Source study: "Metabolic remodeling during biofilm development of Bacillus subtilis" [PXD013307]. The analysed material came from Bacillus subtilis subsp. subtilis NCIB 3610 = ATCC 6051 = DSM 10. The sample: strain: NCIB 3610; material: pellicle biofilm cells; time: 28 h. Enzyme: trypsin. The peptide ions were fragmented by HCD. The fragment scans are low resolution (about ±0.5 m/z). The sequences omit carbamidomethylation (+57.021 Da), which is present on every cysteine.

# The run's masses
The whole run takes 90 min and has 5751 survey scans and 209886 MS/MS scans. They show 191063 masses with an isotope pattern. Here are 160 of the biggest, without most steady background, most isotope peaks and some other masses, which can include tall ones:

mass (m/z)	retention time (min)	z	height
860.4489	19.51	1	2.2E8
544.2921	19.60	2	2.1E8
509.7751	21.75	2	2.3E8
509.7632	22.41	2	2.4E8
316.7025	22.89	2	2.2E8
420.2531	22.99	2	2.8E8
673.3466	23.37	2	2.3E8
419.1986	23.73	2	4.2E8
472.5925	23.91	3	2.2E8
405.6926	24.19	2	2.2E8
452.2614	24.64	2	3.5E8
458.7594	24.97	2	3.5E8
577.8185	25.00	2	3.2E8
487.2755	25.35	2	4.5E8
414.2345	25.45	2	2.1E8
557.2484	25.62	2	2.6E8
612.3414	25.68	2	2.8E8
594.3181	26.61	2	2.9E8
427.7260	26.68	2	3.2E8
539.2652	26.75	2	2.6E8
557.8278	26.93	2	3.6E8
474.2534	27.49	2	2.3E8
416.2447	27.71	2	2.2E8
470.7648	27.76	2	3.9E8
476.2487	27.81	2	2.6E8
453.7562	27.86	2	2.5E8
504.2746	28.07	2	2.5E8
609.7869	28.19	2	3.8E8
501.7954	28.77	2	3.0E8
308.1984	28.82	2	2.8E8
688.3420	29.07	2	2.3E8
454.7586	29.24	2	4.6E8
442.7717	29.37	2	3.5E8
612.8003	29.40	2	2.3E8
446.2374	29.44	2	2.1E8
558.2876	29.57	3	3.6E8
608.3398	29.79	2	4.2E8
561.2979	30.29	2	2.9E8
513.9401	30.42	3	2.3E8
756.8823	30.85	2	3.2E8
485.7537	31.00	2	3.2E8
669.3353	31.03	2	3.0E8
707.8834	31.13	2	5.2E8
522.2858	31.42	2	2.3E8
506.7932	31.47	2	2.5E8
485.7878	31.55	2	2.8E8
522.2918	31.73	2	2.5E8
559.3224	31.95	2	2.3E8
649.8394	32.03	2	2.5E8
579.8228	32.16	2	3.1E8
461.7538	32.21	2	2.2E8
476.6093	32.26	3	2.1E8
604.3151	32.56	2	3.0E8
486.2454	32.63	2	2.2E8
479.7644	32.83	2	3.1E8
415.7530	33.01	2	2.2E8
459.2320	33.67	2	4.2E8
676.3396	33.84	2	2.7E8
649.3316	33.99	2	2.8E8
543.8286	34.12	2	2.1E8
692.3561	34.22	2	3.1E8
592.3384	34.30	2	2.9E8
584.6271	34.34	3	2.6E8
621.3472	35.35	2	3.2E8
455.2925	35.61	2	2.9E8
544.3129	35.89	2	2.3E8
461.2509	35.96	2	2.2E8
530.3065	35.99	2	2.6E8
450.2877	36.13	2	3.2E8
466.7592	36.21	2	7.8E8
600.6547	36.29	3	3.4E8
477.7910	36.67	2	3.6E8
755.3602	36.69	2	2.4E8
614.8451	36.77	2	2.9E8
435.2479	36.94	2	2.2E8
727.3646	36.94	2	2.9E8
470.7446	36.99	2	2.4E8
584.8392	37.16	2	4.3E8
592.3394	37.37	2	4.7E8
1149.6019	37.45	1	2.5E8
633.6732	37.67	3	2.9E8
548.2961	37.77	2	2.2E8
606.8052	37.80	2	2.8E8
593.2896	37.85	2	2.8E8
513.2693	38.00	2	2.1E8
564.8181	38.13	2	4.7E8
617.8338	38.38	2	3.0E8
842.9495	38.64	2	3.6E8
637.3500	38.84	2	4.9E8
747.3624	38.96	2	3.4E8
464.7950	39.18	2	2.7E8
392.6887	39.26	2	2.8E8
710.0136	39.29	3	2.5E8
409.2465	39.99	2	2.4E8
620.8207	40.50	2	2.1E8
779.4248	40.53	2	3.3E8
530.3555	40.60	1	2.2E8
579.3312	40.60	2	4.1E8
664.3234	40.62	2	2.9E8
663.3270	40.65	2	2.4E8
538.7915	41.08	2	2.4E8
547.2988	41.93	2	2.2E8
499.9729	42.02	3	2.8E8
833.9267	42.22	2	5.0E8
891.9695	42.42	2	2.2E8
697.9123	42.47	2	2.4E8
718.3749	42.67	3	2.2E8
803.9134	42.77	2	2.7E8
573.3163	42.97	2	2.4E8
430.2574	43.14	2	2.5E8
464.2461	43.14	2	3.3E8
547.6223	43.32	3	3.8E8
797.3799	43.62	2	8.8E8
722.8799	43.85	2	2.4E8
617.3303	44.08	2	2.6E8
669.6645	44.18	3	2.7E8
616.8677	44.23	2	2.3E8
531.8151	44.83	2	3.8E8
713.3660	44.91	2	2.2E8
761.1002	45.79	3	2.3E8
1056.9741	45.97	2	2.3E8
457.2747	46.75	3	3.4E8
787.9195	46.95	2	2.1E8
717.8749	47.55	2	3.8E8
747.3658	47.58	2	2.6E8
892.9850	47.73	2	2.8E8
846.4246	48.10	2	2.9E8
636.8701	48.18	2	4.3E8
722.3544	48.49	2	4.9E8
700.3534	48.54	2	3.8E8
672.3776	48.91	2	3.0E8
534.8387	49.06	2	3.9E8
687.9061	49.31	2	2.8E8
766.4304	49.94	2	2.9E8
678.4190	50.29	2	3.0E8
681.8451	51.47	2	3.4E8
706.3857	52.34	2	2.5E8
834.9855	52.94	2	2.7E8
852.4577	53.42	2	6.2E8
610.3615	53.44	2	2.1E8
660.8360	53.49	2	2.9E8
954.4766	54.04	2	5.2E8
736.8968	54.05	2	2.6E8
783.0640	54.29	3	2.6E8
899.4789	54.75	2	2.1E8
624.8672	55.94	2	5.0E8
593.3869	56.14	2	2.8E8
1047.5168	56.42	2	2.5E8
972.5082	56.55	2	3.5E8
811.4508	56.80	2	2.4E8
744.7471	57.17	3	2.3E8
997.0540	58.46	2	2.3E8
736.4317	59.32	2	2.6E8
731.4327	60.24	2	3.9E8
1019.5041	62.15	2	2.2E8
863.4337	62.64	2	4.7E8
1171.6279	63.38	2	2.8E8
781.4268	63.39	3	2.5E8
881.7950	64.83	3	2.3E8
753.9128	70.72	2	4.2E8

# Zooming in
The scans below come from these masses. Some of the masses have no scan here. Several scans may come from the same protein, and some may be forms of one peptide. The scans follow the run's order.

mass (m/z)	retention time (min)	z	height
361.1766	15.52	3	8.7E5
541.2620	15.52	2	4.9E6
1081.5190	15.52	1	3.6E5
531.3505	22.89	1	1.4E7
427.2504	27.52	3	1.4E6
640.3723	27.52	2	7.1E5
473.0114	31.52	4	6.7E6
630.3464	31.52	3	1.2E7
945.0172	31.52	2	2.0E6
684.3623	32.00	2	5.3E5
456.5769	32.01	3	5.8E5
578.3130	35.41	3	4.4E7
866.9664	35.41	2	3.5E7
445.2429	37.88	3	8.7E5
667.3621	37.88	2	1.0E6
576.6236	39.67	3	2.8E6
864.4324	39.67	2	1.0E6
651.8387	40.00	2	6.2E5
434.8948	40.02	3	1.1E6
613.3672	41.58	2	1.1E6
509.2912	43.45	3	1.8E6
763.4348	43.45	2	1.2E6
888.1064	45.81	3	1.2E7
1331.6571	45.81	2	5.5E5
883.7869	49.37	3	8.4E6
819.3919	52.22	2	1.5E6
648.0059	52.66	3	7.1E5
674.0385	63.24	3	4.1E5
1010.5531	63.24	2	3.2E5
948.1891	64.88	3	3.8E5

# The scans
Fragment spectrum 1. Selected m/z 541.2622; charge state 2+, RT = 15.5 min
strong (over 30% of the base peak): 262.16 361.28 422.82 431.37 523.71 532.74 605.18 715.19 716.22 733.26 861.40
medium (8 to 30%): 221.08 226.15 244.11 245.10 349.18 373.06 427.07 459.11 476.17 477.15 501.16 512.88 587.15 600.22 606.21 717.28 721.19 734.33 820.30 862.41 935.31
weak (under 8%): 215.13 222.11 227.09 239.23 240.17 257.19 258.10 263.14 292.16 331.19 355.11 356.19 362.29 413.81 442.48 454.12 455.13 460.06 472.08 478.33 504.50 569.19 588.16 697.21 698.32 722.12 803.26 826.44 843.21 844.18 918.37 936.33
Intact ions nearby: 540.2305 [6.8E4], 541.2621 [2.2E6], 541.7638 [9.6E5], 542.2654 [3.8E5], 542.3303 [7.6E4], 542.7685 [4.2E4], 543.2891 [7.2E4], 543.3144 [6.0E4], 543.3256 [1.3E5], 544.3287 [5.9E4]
Annotation:
262.16 y2
476.17 y4
605.18 y5
733.26 y6
861.40 y7
431.37 y7++
512.88 y8++
221.08 b2
349.18 b3
477.15 b4
721.19 b6
820.30 b7
935.31 b8
244.11 y2-H2O
587.15 y5-H2O
716.22 y6-NH3
331.19 b3-H2O
803.26 b7-NH3
918.37 b8-NH3
361.28 y3 or b6++
459.11 y4-NH3 or b4-H2O
478.33 b4 13C
717.28 y6-NH3 13C
722.12 b6 13C
734.33 y6 13C
862.41 y7 13C
936.33 b8 13C
Possible peptides:
#1 GYKQEDVDK - secure
From: Cell cycle protein GpsB (gpsB, P0CI74)

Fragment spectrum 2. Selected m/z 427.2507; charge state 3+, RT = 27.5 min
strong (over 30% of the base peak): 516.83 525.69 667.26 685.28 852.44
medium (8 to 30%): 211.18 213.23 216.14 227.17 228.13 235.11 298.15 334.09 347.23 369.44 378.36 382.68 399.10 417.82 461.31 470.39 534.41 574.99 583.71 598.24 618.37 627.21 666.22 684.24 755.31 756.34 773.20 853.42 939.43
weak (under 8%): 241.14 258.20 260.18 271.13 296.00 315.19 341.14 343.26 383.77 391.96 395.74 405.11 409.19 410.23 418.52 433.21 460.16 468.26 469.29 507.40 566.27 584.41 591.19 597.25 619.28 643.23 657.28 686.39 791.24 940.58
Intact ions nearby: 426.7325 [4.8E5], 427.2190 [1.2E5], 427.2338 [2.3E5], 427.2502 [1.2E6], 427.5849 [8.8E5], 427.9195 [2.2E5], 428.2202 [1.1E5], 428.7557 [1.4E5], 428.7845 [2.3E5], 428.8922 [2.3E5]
Annotation:
260.18 y2
347.23 y3
460.16 y4
618.37 y6
755.31 y7
378.36 y7++
852.44 y8
939.43 y9
470.39 y9++
534.41 y10++
583.71 y11++
213.23 b2
341.14 b3
382.68 b7++
417.82 y8-H2O++
574.99 y11-H2O++
619.28 y6 13C
853.42 y8 13C
940.58 y9 13C
Possible peptides:
#1 LVQSPHTGISIK - secure
From: Heat-inducible transcription repressor HrcA (hrcA, P25499)

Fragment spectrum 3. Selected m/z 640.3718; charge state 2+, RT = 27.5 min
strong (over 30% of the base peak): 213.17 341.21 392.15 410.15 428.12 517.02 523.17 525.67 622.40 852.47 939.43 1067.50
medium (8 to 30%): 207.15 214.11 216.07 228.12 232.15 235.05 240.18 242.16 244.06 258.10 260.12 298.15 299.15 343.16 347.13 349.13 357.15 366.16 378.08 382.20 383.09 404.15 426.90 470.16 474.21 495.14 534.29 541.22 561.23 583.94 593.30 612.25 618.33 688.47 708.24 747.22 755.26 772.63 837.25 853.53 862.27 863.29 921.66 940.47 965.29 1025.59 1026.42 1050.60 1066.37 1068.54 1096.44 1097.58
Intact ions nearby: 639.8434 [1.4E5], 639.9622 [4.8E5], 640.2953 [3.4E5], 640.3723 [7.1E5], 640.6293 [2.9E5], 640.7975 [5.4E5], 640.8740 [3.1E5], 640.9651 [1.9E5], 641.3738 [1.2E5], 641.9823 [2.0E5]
The same neutral mass as scan 2, in a different charge state and at about the same time. The peaks in common include that scan's y3, y6, y7, y8, y9, y9++, y10++ and y11++.
Annotation:
260.12 y2
347.13 y3
517.02 y5
618.33 y6
755.26 y7
852.47 y8
426.90 y8++
939.43 y9
470.16 y9++
1067.50 y10
534.29 y10++
583.94 y11++
213.17 b2
341.21 b3
428.12 b4
242.16 y2-H2O
410.15 b4-H2O
853.53 y8 13C
940.47 y9 13C
1068.54 y10 13C
Possible peptides:
#1 LVQSPHTGISIK - secure
From: Heat-inducible transcription repressor HrcA (hrcA, P25499)

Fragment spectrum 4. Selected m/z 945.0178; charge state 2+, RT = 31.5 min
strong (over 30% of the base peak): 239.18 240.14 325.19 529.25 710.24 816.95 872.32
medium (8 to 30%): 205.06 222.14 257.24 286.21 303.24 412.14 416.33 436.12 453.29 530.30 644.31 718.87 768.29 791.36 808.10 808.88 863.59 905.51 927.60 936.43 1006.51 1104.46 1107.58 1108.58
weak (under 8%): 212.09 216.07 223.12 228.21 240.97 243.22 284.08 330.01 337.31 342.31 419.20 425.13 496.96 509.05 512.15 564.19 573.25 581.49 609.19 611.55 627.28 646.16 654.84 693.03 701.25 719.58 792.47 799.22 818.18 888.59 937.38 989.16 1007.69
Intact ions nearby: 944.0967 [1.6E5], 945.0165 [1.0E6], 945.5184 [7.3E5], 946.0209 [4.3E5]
Annotation:
303.24 y2
416.33 y3
529.25 y4
644.31 y5
791.36 y6
905.51 y7
1006.51 y8
1107.58 y9
654.84 y11++
718.87 y12++
816.95 y14++
257.24 b2
453.29 b4
286.21 y2-NH3
627.28 y5-NH3
808.10 y14-H2O++
239.18 b2-H2O
240.14 b2-NH3
337.31 b3-NH3
436.12 b4-NH3
530.30 y4 13C
792.47 y6 13C
1007.69 y8 13C
1108.58 y9 13C
Possible peptides:
#1 KQPVQSNTTNFDILKR - secure
From: Cell cycle protein GpsB (gpsB, P0CI74)

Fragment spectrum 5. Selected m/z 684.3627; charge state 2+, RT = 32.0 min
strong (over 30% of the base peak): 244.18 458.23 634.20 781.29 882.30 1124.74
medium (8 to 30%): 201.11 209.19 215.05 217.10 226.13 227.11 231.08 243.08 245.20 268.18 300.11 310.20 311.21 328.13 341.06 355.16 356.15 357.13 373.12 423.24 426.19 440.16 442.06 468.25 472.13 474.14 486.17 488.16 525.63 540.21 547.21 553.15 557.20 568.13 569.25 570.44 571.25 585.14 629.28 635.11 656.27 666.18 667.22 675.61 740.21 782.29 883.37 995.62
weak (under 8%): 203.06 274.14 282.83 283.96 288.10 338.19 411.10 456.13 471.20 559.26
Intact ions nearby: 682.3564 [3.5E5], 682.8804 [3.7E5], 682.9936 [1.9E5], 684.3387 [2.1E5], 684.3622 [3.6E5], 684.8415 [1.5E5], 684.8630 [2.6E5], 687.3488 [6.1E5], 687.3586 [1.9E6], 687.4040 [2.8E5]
Annotation:
288.10 y2
547.21 y5
634.20 y6
781.29 y7
882.30 y8
995.62 y9
1124.74 y10
244.18 b2
373.12 b3
486.17 b4
411.10 b7++
226.13 b2-H2O
227.11 b2-NH3
355.16 b3-H2O
356.15 b3-NH3
468.25 b4-H2O
569.25 b5-H2O
458.23 a4
559.26 a5
675.61 p-H2O++
635.11 y6 13C
782.29 y7 13C
883.37 y8 13C
Possible peptides:
#1 KDEITFSSATIR - secure
From: Heat-inducible transcription repressor HrcA (hrcA, P25499)

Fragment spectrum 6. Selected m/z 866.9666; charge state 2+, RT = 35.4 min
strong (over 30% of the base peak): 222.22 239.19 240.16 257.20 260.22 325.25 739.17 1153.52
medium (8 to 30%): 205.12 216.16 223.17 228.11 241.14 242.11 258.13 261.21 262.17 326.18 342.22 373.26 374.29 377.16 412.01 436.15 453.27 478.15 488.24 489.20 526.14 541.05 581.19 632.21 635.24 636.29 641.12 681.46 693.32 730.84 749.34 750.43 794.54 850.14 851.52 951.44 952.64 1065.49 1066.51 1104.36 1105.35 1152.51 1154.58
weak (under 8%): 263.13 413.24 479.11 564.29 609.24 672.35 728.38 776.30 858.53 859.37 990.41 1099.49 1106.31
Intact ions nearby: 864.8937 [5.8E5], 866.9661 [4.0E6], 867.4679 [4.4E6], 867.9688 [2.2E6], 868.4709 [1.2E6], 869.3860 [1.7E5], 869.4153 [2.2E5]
Against scan 4, the neutral mass is about 156.10 Da lighter. Shared peaks include scan 4's b2 and b4. Moved by the same mass: that scan's y3 to 260.22 (y2 here), y4 to 373.26 (y3 here), y5 to 488.24 (y4 here), y6 to 635.24 (y5 here), y7 to 749.34 (y6 here).
Annotation:
260.22 y2
373.26 y3
488.24 y4
635.24 y5
749.34 y6
951.44 y8
1065.49 y9
1152.51 y10
739.17 y13++
257.20 b2
453.27 b4
581.19 b5
239.19 b2-H2O
240.16 b2-NH3
436.15 b4-NH3
564.29 b5-NH3
728.38 b13-H2O++
374.29 y3 13C
489.20 y4 13C
Possible peptides:
#1 KQPVQSNTTNFDILK - secure
From: Cell cycle protein GpsB (gpsB, P0CI74)

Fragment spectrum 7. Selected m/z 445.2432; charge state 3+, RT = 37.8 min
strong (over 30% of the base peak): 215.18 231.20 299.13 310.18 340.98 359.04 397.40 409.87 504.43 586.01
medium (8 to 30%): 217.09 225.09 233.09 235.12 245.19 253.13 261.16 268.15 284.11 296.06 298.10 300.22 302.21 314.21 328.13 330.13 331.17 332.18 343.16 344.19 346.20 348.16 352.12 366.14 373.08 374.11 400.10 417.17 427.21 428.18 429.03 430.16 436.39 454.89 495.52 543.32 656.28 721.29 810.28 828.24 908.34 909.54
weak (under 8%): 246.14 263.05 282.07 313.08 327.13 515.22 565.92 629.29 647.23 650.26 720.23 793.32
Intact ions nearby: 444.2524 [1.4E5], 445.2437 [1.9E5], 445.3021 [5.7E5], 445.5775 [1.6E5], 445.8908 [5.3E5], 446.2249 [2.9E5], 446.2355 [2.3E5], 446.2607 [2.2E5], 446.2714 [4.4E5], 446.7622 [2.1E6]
Annotation:
343.16 y3
430.16 y4
543.32 y5
656.28 y6
793.32 y7
397.40 y7++
908.34 y8
454.89 y8++
504.43 y9++
586.01 y10++
327.13 b2
263.05 y5-H2O++
299.13 a2
909.54 y8 13C
Possible peptides:
#1 YYVDHLLSPVK - secure
From: Heat-inducible transcription repressor HrcA (hrcA, P25499)

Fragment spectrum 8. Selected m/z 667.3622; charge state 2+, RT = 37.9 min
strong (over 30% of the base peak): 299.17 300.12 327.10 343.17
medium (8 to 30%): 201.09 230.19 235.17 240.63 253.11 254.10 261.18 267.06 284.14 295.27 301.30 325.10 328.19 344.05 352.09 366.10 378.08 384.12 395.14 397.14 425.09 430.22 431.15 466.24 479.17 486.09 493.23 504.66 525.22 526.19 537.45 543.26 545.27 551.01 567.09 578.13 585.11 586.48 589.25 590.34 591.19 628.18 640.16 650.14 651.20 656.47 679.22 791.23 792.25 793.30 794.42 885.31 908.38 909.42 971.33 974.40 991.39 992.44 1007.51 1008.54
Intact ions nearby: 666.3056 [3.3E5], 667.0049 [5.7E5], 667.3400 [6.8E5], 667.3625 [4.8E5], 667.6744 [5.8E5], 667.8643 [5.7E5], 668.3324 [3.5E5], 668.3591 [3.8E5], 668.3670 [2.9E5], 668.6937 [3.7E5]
The same neutral mass as scan 7, in a different charge state and at about the same time. The peaks in common include that scan's b2, y3, y4, y5, y6 and y8.
Annotation:
343.17 y3
430.22 y4
543.26 y5
656.47 y6
908.38 y8
1007.51 y9
327.10 b2
791.23 b6
991.39 b8
299.17 a2
Possible peptides:
#1 YYVDHLLSPVK - secure
From: Heat-inducible transcription repressor HrcA (hrcA, P25499)

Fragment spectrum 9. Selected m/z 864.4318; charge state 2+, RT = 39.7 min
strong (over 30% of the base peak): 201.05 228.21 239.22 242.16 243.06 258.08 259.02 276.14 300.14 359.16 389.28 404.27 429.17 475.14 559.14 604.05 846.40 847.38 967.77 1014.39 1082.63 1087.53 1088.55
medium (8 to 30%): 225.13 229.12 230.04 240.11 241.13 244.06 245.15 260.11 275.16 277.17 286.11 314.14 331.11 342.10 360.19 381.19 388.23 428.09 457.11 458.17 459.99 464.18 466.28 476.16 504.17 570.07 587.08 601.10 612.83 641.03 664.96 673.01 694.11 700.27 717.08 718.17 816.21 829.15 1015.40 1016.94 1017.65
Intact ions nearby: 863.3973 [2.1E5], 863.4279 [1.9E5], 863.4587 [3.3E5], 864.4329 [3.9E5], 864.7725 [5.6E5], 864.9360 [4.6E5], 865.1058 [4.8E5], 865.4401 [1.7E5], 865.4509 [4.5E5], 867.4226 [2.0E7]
Annotation:
276.14 y2
389.28 y3
504.17 y4
1014.39 y8
228.21 b2
359.16 b3
1087.53 b9
612.83 b10++
342.10 b3-NH3
331.11 a3
1015.40 y8 13C
1088.55 b9 13C
Possible peptides:
#1 INMLNQPEFHDITR - secure
From: Heat-inducible transcription repressor HrcA (hrcA, P25499)

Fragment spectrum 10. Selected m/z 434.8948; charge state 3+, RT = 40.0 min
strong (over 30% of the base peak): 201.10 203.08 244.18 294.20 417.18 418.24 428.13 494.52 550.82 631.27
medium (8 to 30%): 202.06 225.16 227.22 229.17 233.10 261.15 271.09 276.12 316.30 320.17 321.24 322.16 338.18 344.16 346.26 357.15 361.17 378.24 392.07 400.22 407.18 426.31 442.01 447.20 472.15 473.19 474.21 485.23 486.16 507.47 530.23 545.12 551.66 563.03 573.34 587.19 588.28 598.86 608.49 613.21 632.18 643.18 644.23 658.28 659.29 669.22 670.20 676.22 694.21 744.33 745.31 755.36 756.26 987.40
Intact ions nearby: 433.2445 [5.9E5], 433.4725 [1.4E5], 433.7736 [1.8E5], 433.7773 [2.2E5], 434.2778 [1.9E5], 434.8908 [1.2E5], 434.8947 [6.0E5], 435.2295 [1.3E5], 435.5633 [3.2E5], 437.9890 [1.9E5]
Annotation:
294.20 y2
407.18 y3
631.27 y5
744.33 y6
987.40 y8
494.52 y8++
550.82 y9++
608.49 y10++
203.08 b2
276.12 y2-H2O
316.30 y5++ or b3
632.18 y5 13C
745.31 y6 13C
Possible peptides:
#1 SDLDQIHSIFK - secure
From: Heat-inducible transcription repressor HrcA (hrcA, P25499)

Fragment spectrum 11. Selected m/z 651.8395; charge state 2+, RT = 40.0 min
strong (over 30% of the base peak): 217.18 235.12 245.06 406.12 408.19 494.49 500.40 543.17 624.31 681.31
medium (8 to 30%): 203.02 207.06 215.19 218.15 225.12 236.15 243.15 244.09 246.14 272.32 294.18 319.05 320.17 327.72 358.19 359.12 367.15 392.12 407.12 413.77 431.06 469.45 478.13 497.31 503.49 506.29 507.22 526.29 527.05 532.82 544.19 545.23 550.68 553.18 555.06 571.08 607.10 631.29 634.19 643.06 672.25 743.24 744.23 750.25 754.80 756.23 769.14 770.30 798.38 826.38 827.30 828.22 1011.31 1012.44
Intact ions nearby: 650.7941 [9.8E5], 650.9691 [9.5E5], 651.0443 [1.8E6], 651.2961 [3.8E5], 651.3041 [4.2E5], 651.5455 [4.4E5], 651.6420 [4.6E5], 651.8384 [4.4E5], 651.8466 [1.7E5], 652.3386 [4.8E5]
Same neutral mass as scan 10, in a different charge state and at about the same time. The peaks in common include scan 10's b2, y2, y5 and y6.
Annotation:
294.18 y2
631.29 y5
744.23 y6
203.02 b2
431.06 b4
672.25 b6
494.49 y8++ or y4
643.06 p-H2O++
Possible peptides:
#1 SDLDQIHSIFK - probable
From: Heat-inducible transcription repressor HrcA (hrcA, P25499)

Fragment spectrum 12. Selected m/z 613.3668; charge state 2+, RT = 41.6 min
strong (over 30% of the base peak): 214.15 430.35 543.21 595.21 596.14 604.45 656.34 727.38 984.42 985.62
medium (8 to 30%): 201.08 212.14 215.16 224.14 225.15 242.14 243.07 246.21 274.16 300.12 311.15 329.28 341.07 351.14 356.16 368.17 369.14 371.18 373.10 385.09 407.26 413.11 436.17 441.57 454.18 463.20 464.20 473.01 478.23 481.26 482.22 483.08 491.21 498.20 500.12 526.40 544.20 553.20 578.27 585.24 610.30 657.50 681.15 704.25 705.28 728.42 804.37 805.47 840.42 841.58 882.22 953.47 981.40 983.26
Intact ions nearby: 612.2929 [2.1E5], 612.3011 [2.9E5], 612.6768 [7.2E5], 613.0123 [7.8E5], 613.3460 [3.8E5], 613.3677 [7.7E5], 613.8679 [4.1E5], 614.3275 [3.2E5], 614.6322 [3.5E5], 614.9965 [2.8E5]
Annotation:
373.10 y3
430.35 y4
543.21 y5
656.34 y6
727.38 y7
840.42 y8
984.42 y10
242.14 b2
356.16 y3-NH3
413.11 y4-NH3
224.14 b2-H2O
225.15 b2-NH3
368.17 b4-H2O
369.14 b4-NH3
481.26 b5-H2O
482.22 b5-NH3
553.20 b6-NH3
214.15 a2
604.45 p-H2O++
544.20 y5 13C
657.50 y6 13C
728.42 y7 13C
985.62 y10 13C
Possible peptides:
#1 QIGSIAIIGPTR - secure
From: Heat-inducible transcription repressor HrcA (hrcA, P25499)

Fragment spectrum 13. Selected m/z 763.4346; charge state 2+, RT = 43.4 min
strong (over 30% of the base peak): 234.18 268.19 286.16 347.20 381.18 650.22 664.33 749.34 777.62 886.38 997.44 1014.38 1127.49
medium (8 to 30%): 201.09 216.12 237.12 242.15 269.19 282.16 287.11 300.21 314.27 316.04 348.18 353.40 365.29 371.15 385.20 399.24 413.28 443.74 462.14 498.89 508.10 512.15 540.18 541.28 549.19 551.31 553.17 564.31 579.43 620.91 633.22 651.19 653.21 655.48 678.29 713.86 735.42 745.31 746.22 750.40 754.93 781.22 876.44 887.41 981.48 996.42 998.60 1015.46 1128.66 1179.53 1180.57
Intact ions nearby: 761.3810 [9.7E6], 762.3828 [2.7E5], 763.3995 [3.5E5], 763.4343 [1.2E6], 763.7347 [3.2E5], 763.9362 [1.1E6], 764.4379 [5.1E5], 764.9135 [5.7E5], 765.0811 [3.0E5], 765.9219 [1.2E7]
Annotation:
234.18 y2
347.20 y3
462.14 y4
549.19 y5
650.22 y6
749.34 y7
886.38 y8
443.74 y8++
1014.38 y9
1127.49 y10
564.31 y10++
620.91 y11++
664.33 y12++
713.86 y13++
286.16 b3
399.24 b4
512.15 b5
876.44 b8
1179.53 b11
633.22 y6-NH3
996.42 y9-H2O
997.44 y9-NH3
268.19 b3-H2O
381.18 b4-H2O
371.15 a4
651.19 y6 13C
750.40 y7 13C
887.41 y8 13C
998.60 y9-NH3 13C
1015.46 y9 13C
1128.66 y10 13C
1180.57 b11 13C
Possible peptides:
#1 VVSLLQHVTSDLSK - secure
From: Heat-inducible transcription repressor HrcA (hrcA, P25499)

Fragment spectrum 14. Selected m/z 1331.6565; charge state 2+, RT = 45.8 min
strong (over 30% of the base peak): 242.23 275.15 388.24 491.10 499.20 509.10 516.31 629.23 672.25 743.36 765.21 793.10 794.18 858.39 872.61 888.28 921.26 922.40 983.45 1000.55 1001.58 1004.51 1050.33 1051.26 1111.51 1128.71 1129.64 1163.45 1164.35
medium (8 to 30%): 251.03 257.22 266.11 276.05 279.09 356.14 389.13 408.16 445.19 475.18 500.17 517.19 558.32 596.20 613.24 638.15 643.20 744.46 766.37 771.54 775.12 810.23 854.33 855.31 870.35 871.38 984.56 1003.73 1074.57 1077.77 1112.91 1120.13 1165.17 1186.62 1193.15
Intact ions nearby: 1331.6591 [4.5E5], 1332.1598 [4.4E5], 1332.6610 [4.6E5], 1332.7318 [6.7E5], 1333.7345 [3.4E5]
Annotation:
275.15 y2
388.24 y3
516.31 y4
629.23 y5
743.36 y6
872.61 y7
1000.55 y8
1128.71 y9
871.38 y14++
1004.51 y16++
1077.77 y17++
279.09 b2
408.16 b3
509.10 b4
793.10 b6
921.26 b7
1050.33 b8
1163.45 b9
257.22 y2-H2O
491.10 b4-H2O
638.15 b5-H2O
251.03 a2
765.21 a6
389.13 y3 13C
517.19 y4 13C
744.46 y6 13C
922.40 b7 13C
Possible peptides:
#1 DYETFHQEIEELQQENLQLKK - secure
From: Cell cycle protein GpsB (gpsB, P0CI74)

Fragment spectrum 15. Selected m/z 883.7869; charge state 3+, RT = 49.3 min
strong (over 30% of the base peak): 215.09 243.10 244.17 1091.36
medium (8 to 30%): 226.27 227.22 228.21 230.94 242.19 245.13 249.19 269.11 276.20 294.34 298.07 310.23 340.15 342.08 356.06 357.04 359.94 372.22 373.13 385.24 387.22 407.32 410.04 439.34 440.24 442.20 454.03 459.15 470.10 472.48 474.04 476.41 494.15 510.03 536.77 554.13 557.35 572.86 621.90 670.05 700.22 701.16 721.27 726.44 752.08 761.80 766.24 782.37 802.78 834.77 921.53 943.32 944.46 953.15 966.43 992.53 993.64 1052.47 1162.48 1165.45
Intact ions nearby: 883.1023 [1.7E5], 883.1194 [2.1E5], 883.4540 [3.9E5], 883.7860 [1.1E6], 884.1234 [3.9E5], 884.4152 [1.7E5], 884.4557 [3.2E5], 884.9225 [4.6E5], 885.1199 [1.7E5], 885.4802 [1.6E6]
Annotation: -
Possible peptides: no reliable match

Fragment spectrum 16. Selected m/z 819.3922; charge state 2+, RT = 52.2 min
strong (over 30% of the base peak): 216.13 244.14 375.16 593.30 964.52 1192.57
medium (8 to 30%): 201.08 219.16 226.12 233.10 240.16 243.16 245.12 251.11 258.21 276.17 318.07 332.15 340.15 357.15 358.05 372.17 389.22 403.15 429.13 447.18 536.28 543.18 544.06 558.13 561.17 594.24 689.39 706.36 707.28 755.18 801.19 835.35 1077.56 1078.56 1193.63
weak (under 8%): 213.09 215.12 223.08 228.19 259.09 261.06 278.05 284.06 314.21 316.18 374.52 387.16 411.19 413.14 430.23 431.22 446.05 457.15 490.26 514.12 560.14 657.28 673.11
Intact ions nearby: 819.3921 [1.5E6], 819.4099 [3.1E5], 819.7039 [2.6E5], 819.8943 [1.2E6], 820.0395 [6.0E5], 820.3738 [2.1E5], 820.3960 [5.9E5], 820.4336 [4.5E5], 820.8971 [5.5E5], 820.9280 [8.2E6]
Annotation:
276.17 y2
389.22 y3
536.28 y4
593.30 y5
706.36 y6
835.35 y7
964.52 y8
1077.56 y9
1192.57 y10
244.14 b2
375.16 b3
446.05 b4
561.17 b5
258.21 y2-H2O
372.17 y3-NH3
689.39 y6-NH3
226.12 b2-H2O
357.15 b3-H2O
358.05 b3-NH3
429.13 b4-NH3
543.18 b5-H2O
544.06 b5-NH3
657.28 b6-NH3
216.13 a2
430.23 b4-NH3 13C
594.24 y5 13C
707.28 y6 13C
1078.56 y9 13C
1193.63 y10 13C
Possible peptides:
#1 NEMADLEELGFIEK - secure
From: Heat-inducible transcription repressor HrcA (hrcA, P25499)

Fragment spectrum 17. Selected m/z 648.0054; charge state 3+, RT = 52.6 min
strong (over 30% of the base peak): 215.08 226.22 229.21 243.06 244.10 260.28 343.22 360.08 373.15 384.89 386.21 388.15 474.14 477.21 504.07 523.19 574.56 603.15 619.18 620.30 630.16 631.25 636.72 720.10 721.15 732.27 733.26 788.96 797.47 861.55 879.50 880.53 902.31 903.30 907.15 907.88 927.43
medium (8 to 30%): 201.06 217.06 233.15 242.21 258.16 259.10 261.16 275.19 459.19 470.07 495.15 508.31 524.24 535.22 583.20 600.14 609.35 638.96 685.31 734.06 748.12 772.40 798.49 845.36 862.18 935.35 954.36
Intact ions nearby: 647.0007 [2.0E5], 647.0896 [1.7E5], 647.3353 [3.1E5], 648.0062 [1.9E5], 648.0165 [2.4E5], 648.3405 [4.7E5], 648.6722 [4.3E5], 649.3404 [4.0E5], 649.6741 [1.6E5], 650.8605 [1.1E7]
Relative to scan 1, the neutral mass is about 860.48 Da heavier. Recurring here: scan 1's b4, b6 and b8. Moved by the same mass, divided by the ion's charge: scan 1's y7++ to 861.55 (y14++ here).
Annotation:
260.28 y2
373.15 y3
619.18 y5
732.27 y6
879.50 y7
797.47 y13++
861.55 y14++
477.21 b4
721.15 b6
935.35 b8
720.10 b12++
459.19 b4-H2O or b8-H2O++
504.07 y4 or y8++
880.53 y7 13C
Possible peptides:
#1 GYKQEDVDKFLDMIIK - secure
From: Cell cycle protein GpsB (gpsB, P0CI74)

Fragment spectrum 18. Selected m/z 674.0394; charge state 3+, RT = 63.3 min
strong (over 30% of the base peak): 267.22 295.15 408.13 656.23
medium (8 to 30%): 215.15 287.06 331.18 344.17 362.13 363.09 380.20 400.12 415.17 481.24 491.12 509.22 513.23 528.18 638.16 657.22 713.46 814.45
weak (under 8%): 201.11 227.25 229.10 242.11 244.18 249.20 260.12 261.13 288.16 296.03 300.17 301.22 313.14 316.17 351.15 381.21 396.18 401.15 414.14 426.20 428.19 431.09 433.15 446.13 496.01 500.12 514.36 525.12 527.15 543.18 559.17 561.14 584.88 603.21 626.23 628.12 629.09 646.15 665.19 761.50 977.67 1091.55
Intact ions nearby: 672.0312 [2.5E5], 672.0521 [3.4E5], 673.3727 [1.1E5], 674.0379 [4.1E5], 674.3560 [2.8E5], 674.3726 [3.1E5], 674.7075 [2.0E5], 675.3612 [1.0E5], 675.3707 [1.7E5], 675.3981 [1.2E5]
Annotation:
244.18 y2
301.22 y3
414.14 y4
713.46 y7
814.45 y8
408.13 y8++
1091.55 y10
287.06 b3
400.12 b4
396.18 y4-H2O
513.23 y5 or b5
401.15 b4 13C
Possible peptides:
#1 SAQILSDLTNYTSIVLGPK - secure
From: Heat-inducible transcription repressor HrcA (hrcA, P25499)

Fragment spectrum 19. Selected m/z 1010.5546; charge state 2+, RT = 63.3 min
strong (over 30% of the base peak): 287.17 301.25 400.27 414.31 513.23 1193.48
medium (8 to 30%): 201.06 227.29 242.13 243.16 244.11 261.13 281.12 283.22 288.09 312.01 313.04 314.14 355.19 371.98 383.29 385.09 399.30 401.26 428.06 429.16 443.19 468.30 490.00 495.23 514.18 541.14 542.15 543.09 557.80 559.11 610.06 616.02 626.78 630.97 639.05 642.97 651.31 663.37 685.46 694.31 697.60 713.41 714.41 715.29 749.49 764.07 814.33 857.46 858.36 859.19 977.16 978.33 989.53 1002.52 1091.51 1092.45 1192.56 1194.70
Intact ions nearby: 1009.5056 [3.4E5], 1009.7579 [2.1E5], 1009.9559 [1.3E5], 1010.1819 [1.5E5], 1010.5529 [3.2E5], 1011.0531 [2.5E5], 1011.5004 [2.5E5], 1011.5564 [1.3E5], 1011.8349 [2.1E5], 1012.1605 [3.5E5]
Same neutral mass as scan 18, in a different charge state and at about the same time. Shared peaks include that scan's b3, b4, y2, y3, y4, y7, y8 and y10.
Annotation:
244.11 y2
301.25 y3
414.31 y4
713.41 y7
814.33 y8
1091.51 y10
1192.56 y11
287.17 b3
400.27 b4
715.29 b7
283.22 y3-H2O
495.23 b5-H2O or y5-H2O
513.23 y5 or b5
401.26 b4 13C
Possible peptides:
#1 SAQILSDLTNYTSIVLGPK - secure
From: Heat-inducible transcription repressor HrcA (hrcA, P25499)

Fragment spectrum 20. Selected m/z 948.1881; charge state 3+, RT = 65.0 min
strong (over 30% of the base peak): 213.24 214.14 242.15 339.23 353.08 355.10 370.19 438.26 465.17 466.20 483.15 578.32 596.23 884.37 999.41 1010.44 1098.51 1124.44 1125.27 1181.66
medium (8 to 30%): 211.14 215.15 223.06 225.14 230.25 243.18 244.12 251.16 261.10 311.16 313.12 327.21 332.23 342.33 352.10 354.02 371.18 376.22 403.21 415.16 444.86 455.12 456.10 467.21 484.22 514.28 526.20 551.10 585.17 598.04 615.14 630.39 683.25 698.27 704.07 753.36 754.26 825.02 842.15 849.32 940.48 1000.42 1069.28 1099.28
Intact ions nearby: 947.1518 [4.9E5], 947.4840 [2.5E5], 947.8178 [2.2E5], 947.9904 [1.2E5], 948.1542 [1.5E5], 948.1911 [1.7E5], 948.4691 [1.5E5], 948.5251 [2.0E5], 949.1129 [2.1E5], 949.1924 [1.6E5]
Annotation:
261.10 y2
683.25 y6
999.41 y9
1098.51 y10
698.27 y13++
1124.44 y21++
242.15 b2
370.19 b3
483.15 b4
596.23 b5
352.10 b3-H2O
578.32 b5-H2O
214.14 a2
466.20 y13+++ or b4-NH3
371.18 b3 13C
484.22 b4 13C
Possible peptides:
#1 QIQIIPIQPDMAVAILVTNTGHVENK - probable
From: Heat-inducible transcription repressor HrcA (hrcA, P25499)

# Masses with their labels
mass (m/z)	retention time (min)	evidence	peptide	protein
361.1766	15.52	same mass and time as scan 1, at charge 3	GYKQEDVDK	gpsB
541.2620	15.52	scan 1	GYKQEDVDK	gpsB
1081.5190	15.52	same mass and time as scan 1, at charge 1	GYKQEDVDK	gpsB
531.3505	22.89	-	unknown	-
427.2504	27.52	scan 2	LVQSPHTGISIK	hrcA
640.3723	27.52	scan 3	LVQSPHTGISIK	hrcA
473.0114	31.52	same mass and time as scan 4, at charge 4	KQPVQSNTTNFDILKR	gpsB
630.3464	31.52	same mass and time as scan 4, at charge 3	KQPVQSNTTNFDILKR	gpsB
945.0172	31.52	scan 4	KQPVQSNTTNFDILKR	gpsB
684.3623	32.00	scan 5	KDEITFSSATIR	hrcA
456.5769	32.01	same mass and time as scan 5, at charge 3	KDEITFSSATIR	hrcA
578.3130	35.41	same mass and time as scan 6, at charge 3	KQPVQSNTTNFDILK	gpsB
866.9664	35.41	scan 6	KQPVQSNTTNFDILK	gpsB
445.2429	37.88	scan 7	YYVDHLLSPVK	hrcA
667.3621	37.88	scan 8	YYVDHLLSPVK	hrcA
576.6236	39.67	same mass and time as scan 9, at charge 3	INMLNQPEFHDITR	hrcA
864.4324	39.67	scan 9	INMLNQPEFHDITR	hrcA
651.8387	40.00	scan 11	SDLDQIHSIFK	hrcA
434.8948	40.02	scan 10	SDLDQIHSIFK	hrcA
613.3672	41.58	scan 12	QIGSIAIIGPTR	hrcA
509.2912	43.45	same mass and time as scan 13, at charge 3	VVSLLQHVTSDLSK	hrcA
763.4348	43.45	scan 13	VVSLLQHVTSDLSK	hrcA
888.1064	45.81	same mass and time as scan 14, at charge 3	DYETFHQEIEELQQENLQLKK	gpsB
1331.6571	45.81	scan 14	DYETFHQEIEELQQENLQLKK	gpsB
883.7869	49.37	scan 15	unknown	-
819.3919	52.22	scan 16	NEMADLEELGFIEK	hrcA
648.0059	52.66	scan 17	GYKQEDVDKFLDMIIK	gpsB
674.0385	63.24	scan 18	SAQILSDLTNYTSIVLGPK	hrcA
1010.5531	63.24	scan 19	SAQILSDLTNYTSIVLGPK	hrcA
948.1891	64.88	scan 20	QIQIIPIQPDMAVAILVTNTGHVENK	hrcA

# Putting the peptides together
- Scans 1, 4, 6, 14 and 17: 5 peptides of Cell cycle protein GpsB (gpsB, P0CI74). These scans cover residues 24-60 and 68-83 of its 98 residues.
- Scans 2, 3, 5, 7, 8, 9, 10, 11, 12, 13, 16, 18, 19 and 20: 10 peptides of Heat-inducible transcription repressor HrcA (hrcA, P25499). These scans cover residues 32-57, 73-83, 87-97, 110-128, 136-161, 238-251, 268-279, 305-316 and 322-335 of its 343 residues.